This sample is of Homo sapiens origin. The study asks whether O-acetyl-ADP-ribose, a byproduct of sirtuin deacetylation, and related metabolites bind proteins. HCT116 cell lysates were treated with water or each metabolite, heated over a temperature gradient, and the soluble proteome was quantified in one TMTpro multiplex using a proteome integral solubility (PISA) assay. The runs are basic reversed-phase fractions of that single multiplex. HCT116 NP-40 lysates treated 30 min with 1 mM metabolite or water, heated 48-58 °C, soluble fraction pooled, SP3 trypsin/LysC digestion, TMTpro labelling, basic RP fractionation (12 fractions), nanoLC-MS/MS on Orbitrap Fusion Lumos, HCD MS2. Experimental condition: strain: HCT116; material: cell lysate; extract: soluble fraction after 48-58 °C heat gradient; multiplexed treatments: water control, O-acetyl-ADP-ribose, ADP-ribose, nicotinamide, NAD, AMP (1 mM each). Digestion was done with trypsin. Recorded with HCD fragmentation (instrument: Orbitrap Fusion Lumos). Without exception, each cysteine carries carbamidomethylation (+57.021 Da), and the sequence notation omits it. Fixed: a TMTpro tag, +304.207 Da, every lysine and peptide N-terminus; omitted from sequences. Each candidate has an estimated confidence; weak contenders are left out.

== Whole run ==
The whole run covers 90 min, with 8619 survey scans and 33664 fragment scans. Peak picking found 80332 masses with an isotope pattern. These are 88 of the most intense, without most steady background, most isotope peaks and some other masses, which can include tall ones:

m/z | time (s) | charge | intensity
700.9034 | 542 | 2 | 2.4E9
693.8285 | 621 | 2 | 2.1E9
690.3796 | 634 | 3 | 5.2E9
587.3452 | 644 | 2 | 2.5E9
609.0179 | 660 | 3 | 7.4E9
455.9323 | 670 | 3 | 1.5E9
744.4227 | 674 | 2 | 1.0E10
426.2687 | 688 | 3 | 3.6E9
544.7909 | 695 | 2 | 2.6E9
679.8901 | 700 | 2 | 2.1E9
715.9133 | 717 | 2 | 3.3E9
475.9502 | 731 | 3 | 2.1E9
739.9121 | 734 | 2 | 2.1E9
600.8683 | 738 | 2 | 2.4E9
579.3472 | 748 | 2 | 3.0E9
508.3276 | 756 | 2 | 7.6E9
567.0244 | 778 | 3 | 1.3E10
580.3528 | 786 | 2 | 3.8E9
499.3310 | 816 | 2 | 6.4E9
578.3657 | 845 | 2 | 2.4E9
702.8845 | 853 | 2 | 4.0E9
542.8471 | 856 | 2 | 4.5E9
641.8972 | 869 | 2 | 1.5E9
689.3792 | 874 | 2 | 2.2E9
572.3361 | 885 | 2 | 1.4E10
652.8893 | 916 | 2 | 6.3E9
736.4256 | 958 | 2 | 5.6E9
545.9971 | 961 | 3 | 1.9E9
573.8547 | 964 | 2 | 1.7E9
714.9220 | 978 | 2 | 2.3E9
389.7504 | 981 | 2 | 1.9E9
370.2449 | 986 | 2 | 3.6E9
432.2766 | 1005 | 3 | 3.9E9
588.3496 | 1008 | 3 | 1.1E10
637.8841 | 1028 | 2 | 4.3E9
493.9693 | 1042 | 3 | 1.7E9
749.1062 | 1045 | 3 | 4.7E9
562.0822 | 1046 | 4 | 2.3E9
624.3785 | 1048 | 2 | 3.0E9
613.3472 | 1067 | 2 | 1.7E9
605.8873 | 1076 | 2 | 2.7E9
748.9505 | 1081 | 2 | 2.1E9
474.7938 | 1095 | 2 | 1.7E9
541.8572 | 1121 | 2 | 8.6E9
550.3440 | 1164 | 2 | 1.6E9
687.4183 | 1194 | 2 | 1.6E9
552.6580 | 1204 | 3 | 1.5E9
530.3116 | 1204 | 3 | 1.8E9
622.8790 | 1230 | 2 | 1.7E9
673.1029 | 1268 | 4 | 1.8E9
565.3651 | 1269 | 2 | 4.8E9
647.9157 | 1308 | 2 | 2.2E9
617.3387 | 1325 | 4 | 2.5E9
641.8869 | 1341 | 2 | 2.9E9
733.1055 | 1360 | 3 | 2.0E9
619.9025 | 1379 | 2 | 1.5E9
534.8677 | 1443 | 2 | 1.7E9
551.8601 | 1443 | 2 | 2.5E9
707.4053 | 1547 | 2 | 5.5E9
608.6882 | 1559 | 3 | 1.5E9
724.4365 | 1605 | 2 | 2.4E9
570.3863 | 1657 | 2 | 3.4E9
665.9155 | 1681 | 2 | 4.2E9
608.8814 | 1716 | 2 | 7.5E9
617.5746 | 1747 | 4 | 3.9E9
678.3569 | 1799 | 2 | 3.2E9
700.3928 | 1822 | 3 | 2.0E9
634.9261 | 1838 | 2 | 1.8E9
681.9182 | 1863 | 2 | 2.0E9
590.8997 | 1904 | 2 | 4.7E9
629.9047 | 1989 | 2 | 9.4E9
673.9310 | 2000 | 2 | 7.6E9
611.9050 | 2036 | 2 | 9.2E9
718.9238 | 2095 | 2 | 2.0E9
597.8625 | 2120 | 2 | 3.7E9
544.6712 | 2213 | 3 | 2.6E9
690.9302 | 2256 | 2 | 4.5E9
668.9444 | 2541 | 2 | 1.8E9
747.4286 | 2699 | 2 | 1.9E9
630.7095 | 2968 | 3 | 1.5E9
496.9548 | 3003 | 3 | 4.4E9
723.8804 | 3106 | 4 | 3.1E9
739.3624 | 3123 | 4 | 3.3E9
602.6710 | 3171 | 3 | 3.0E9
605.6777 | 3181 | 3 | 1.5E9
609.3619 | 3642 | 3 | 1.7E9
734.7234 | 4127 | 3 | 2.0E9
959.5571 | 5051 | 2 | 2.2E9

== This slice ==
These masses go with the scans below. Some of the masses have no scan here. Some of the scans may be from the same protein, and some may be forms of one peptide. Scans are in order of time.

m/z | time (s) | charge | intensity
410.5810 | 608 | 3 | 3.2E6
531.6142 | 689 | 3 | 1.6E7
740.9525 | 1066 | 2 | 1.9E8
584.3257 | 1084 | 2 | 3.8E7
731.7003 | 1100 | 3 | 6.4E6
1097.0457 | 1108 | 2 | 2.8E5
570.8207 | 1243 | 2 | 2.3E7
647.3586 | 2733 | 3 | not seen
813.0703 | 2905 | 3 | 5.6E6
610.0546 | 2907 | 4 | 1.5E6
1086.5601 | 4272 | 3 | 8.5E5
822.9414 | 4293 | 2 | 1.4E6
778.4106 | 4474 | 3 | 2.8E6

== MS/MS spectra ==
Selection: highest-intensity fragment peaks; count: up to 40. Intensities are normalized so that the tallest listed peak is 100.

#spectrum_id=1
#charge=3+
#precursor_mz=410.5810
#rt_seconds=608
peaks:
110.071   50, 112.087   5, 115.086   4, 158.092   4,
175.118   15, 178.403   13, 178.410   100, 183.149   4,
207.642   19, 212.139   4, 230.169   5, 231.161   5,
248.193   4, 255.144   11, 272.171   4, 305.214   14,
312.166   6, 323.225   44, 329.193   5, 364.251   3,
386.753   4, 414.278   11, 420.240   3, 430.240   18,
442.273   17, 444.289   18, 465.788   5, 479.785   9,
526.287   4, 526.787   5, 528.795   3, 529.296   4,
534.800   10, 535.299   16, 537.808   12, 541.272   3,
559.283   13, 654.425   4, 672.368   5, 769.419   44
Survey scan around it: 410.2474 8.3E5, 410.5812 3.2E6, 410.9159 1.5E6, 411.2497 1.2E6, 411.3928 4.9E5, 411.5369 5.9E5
Fragment ions: 769.419 is y7, 430.240 is y4, 442.273 is b5-H2O++, 175.118 is y1, 305.214 is cleaved tag, 559.283 is y5, 255.144 is y2-NH3, 479.785 is b6++, 312.166 is y3-NH3, 672.368 is y6, 329.193 is y3, 112.087 is imm R-NH3, 231.161 is b1++, 272.171 is y2, 158.092 is y1-NH3, 654.425 is b3-NH3, 541.272 is y5-H2O
Candidate sequences:
* RPLETGPR, 99%

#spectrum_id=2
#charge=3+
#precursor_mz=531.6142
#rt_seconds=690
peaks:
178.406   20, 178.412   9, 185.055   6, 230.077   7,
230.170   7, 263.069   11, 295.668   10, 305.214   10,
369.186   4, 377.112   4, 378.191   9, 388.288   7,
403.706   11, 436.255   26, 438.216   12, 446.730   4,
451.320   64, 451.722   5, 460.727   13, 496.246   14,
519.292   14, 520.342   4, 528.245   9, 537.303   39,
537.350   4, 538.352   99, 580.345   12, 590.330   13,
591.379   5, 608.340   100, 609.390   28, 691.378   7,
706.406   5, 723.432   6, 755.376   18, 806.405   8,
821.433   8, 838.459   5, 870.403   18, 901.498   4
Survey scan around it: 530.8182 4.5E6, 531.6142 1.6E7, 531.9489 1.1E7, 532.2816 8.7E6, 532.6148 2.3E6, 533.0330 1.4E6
Fragment ions: 608.340 is b3, 538.352 is y2, 451.320 is y1, 537.303 is b2, 609.390 is y3, 436.255 is b1, 755.376 is b4, 870.403 is b5, 519.292 is b2-H2O, 590.330 is b3-H2O, 580.345 is a3, 263.069 is internal M(+15.99)D, 305.214 is cleaved tag, 821.433 is y5-NH3, 806.405 is b5-CH4SO, 230.077 is internal DN, 691.378 is b4-CH4SO, 723.432 is y4, 591.379 is y3-H2O, 838.459 is y5, 706.406 is y4-NH3, 377.112 is internal M(+15.99)DN, 520.342 is y2-H2O
Candidate sequences:
* MTAM(+15.99)DNASK, 99%

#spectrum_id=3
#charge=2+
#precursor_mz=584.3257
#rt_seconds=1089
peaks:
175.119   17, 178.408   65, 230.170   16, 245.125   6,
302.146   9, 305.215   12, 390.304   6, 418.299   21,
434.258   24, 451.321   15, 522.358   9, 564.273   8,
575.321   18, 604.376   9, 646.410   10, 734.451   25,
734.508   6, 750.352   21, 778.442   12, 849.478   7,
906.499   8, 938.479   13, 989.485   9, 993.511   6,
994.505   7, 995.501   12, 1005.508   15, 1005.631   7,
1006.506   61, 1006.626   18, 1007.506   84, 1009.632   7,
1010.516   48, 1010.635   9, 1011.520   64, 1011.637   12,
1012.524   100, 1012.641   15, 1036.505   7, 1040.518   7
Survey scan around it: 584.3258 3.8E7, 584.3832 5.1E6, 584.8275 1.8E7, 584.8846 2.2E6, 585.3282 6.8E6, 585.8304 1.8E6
Fragment ions: 750.352 is y7, 418.299 is b1, 575.321 is parent-H2O++, 175.119 is y1, 305.215 is cleaved tag, 778.442 is b4, 302.146 is y3-NH3, 604.376 is b2, 564.273 is y6, 906.499 is b6, 849.478 is b5, 245.125 is y2-NH3, 390.304 is a1
Candidate sequences:
* LWSSAGSR, 99%

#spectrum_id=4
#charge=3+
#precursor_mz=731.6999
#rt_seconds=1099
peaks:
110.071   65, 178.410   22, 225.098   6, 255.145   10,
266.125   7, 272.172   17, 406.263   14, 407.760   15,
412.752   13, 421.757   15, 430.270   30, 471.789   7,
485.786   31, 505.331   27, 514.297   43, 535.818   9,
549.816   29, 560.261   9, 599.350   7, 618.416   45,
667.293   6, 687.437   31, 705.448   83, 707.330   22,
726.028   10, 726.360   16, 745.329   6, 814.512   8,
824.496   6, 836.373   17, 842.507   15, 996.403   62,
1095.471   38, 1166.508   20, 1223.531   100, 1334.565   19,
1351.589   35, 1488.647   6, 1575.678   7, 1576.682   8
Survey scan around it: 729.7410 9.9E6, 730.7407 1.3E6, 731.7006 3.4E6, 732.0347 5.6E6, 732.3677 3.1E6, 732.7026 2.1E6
Fragment ions: 1223.531 is y10, 705.448 is b4, 110.071 is imm H, 996.403 is y7, 618.416 is b3, 514.297 is b7++, 1095.471 is y8, 1351.589 is y11, 687.437 is b4-H2O, 485.786 is b6++, 549.816 is b8++, 505.331 is b2, 707.330 is y5, 1166.508 is y9, 1334.565 is y11-NH3, 272.172 is y2, 836.373 is y6, 726.360 is parent-NH3+++ isotope, 842.507 is b5, 421.757 is b5++, 406.263 is b1, 412.752 is b5-H2O++, 255.145 is y2-NH3, 726.028 is parent-NH3+++, 560.261 is y4, 1576.682 is y13 isotope, 814.512 is a5, 266.125 is internal HQ, 599.350 is b9++, 1575.678 is y13, 824.496 is b5-H2O, 225.098 is internal SH, 1488.647 is y12, 667.293 is y11-H2O++
Candidate sequences:
* TVLSHQGAVCEFCQPR, 99%

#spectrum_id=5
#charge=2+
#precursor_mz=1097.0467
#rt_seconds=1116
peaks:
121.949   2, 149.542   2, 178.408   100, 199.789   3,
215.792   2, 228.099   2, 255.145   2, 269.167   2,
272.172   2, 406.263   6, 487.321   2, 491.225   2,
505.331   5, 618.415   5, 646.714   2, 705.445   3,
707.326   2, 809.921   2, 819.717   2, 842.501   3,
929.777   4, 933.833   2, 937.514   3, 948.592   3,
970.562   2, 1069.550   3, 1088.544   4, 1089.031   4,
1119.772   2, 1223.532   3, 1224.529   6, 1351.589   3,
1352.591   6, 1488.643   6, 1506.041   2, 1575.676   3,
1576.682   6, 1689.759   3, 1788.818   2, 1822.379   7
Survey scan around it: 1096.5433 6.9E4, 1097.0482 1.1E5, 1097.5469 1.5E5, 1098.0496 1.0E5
Same neutral mass as scan 4, in a different charge state and at about the same time. Shared peaks include scan 4's b4, b5, y2, y5, y10, y11, y12 and y13.
Fragment ions: 406.263 is b1, 1576.682 is y13 isotope, 1488.643 is y12, 618.415 is b3, 505.331 is b2, 1088.544 is parent-NH3++, 705.445 is b4, 1351.589 is y11, 1575.676 is y13, 1223.532 is y10, 842.501 is b5, 970.562 is b6, 272.172 is y2, 255.145 is y2-NH3, 707.326 is y5, 487.321 is b2-H2O
Candidate sequences:
* TVLSHQGAVCEFCQPR, 99%

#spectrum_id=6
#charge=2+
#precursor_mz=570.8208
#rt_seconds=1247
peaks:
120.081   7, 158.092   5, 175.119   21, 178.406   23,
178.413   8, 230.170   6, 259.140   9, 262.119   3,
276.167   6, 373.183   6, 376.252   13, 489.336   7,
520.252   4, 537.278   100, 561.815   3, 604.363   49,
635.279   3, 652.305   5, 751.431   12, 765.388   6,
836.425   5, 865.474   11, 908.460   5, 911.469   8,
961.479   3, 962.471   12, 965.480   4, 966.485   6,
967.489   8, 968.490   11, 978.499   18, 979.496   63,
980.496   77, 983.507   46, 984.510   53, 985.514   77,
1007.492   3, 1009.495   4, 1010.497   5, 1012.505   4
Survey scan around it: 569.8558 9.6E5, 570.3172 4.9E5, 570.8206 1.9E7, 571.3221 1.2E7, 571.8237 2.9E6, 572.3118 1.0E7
Fragment ions: 537.278 is y4, 604.363 is b3, 175.119 is y1, 376.252 is b1, 751.431 is b4, 865.474 is b5, 259.140 is y2-NH3, 489.336 is b2, 120.081 is imm F, 373.183 is y3-NH3, 765.388 is y6, 276.167 is y2, 652.305 is y5, 158.092 is y1-NH3, 520.252 is y4-NH3, 561.815 is parent-H2O++, 635.279 is y5-NH3
Candidate sequences:
* ALDFNTR, 99%

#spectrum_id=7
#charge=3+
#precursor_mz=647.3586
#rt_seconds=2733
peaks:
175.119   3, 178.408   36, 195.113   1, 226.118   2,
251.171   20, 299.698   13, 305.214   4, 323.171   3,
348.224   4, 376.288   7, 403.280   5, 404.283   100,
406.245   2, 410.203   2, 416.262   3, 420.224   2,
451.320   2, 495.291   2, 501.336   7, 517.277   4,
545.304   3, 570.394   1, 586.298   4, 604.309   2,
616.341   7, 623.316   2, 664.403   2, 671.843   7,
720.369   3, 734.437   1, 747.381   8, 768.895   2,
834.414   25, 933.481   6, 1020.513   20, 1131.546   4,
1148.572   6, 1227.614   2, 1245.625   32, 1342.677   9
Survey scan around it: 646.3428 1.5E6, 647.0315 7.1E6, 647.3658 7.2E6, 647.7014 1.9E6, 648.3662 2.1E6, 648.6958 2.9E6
Fragment ions: 404.283 is b1, 1245.625 is y11, 834.414 is y7, 1020.513 is y9, 1342.677 is y12, 747.381 is y6, 616.341 is y5, 671.843 is y12++, 501.336 is b2, 376.288 is a1, 933.481 is y8, 1148.572 is y10, 517.277 is internal PPPPQ, 1131.546 is y10-NH3, 305.214 is cleaved tag, 545.304 is y4, 416.262 is y3, 175.119 is y1, 720.369 is y13++, 323.171 is internal PPQ, 420.224 is internal PPPQ, 1227.614 is y11-H2O, 768.895 is y14++, 604.309 is internal PPPPQS, 623.316 is y11++, 226.118 is internal PQ, 410.203 is internal PPQS, 570.394 is a3, 195.113 is internal PP
Candidate sequences:
* VPPPPQSVSMAEQLR, 99%

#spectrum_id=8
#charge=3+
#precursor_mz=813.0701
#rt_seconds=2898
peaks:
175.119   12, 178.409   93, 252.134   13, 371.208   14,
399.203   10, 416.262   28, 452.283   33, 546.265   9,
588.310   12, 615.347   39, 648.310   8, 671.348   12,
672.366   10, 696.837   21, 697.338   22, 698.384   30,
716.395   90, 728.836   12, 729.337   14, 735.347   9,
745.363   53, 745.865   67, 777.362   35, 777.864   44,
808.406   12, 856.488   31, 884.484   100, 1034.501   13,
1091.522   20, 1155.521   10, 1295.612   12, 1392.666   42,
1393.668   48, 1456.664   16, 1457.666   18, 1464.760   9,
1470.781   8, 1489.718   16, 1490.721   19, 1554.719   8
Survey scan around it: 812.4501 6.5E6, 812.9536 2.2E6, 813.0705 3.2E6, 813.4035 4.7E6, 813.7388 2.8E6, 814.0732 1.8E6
Fragment ions: 884.484 is b5, 716.395 is b3, 745.865 is y14-CH4SO++ isotope, 745.363 is y14-CH4SO++, 1393.668 is y13-CH4SO isotope, 777.864 is y14++ isotope, 1392.666 is y13-CH4SO, 615.347 is b2, 777.362 is y14++, 452.283 is b1, 856.488 is a5, 698.384 is b3-H2O, 416.262 is y3, 697.338 is y13-CH4SO++ isotope, 696.837 is y13-CH4SO++, 1091.522 is y10-CH4SO, 1490.721 is y14-CH4SO isotope, 1457.666 is y13 isotope, 1456.664 is y13, 1489.718 is y14-CH4SO, 729.337 is y13++ isotope, 252.134 is internal PPG, 1034.501 is y9-CH4SO, 728.836 is y13++, 808.406 is y7-CH4SO, 588.310 is y5, 671.348 is y6-CH4SO, 175.119 is y1, 1295.612 is y12-CH4SO, 1155.521 is y10, 399.203 is internal PPGF, 735.347 is y6
Candidate sequences:
* FYTPAPPGFGPEHM(+15.99)GDLQR, 99%

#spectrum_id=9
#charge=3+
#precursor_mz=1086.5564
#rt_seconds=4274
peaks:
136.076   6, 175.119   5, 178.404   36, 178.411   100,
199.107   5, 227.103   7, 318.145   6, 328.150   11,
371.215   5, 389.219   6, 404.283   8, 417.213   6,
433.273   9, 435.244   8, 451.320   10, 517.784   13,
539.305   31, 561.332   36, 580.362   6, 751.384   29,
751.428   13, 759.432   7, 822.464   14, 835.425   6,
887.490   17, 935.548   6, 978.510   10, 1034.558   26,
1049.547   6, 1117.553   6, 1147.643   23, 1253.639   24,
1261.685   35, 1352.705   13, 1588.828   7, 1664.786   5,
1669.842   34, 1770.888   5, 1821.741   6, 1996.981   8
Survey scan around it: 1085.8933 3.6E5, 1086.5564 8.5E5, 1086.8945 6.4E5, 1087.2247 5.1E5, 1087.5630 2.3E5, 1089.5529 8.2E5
Fragment ions: 561.332 is b2, 1261.685 is b8, 1669.842 is y15, 539.305 is y4, 751.384 is y6, 1034.558 is b6, 1253.639 is y11, 1147.643 is b7, 887.490 is b5, 1352.705 is y12, 328.150 is internal PET, 978.510 is y8, 433.273 is b1, 1996.981 is y18, 227.103 is internal PE, 759.432 is b4, 1588.828 is b11, 1049.547 is y9, 389.219 is internal QFI, 835.425 is y15++, 136.076 is imm Y, 417.213 is internal PGYV, 318.145 is internal PGY, 175.119 is y1, 1770.888 is y16, 199.107 is internal PT
Candidate sequences:
* QQPTQFINPETPGYVGFANLPN(+0.98)QVHR, 98%

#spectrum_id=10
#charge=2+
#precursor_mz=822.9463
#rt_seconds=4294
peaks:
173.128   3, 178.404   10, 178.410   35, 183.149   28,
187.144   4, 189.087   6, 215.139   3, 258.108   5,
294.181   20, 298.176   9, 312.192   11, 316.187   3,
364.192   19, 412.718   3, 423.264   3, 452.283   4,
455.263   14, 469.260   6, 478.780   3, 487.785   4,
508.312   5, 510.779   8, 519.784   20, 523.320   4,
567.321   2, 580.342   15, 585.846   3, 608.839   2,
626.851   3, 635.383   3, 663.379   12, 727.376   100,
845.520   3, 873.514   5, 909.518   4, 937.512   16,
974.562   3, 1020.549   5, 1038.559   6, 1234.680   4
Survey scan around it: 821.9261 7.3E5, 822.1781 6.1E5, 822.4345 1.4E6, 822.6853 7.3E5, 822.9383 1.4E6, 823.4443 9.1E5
Fragment ions: 727.376 is b4, 294.181 is internal PIT-H2O, 937.512 is b6, 580.342 is b3, 663.379 is b4-CH4SO, 312.192 is internal PIT, 298.176 is internal TLT-H2O, 189.087 is y2-H2O, 1038.559 is b7, 1020.549 is b7-H2O, 873.514 is b6-CH4SO, 452.283 is b1, 1234.680 is b9-H2O, 523.320 is b2, 909.518 is a6, 974.562 is b7-CH4SO, 316.187 is internal TLT
Candidate sequences:
* FAGM(+15.99)PITLTVSTS, 99%

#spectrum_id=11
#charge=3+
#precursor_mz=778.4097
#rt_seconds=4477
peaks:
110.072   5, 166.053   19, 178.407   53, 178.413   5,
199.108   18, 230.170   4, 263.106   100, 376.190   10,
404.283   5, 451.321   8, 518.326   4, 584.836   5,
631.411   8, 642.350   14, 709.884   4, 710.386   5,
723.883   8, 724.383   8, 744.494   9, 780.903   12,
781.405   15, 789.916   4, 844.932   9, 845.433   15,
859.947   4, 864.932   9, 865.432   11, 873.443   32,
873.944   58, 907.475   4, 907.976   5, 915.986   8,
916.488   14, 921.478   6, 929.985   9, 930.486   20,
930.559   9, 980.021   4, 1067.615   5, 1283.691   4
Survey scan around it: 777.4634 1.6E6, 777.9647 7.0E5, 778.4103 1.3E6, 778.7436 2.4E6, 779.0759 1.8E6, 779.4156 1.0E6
Fragment ions: 263.106 is y2, 873.944 is b13++ isotope, 873.443 is b13++, 166.053 is y1, 199.108 is y2-CH4SO, 845.433 is b12++ isotope, 781.405 is b11++ isotope, 642.350 is b9++, 780.903 is b11++, 865.432 is b13-NH3++ isotope, 376.190 is y3, 864.932 is b13-NH3++, 844.932 is b12++, 930.559 is b6, 744.494 is b4, 929.985 is b14++, 724.383 is b10++ isotope, 631.411 is b3, 723.883 is b10++, 921.478 is b14-NH3++, 584.836 is b8++, 110.072 is imm H, 1067.615 is b7, 404.283 is b1, 518.326 is b2, 1283.691 is b9
Candidate sequences:
* VNLIGEHTDYNQGLVLPM(+15.99), 99%

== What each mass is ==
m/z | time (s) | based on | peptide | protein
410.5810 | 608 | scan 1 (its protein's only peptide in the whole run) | RPLETGPR | NACC2 (rests on one peptide)
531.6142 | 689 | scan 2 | MTAM(+15.99)DNASK | ATP5F1C
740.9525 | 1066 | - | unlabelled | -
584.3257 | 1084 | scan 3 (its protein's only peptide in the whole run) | LWSSAGSR | PNPT1 (rests on one peptide)
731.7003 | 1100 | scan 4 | TVLSHQGAVCEFCQPR | POLD1
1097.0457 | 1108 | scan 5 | TVLSHQGAVCEFCQPR | POLD1
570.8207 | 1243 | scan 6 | ALDFNTR | SHC1
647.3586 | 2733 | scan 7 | VPPPPQSVSMAEQLR | SHC1
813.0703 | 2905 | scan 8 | FYTPAPPGFGPEHM(+15.99)GDLQR | POLD1
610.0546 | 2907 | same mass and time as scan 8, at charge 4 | FYTPAPPGFGPEHM(+15.99)GDLQR | POLD1
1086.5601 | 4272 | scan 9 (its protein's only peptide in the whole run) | QQPTQFINPETPGYVGFANLPN(+0.98)QVHR | SEPTIN2 (rests on one peptide)
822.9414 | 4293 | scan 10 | FAGM(+15.99)PITLTVSTS | SHC1
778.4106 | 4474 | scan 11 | VNLIGEHTDYNQGLVLPM(+15.99) | GALK1

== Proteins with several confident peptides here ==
- Scans 4, 5 and 8: 2 peptides of DNA polymerase delta catalytic subunit (POLD1, P28340). These scans cover residues 148-166 and 1017-1032 of its 1107 residues.
- Scans 6, 7 and 10: 3 peptides of SHC-transforming protein 1 (SHC1, P29353). These scans cover residues 178-184, 227-239 and 470-484 of its 583 residues.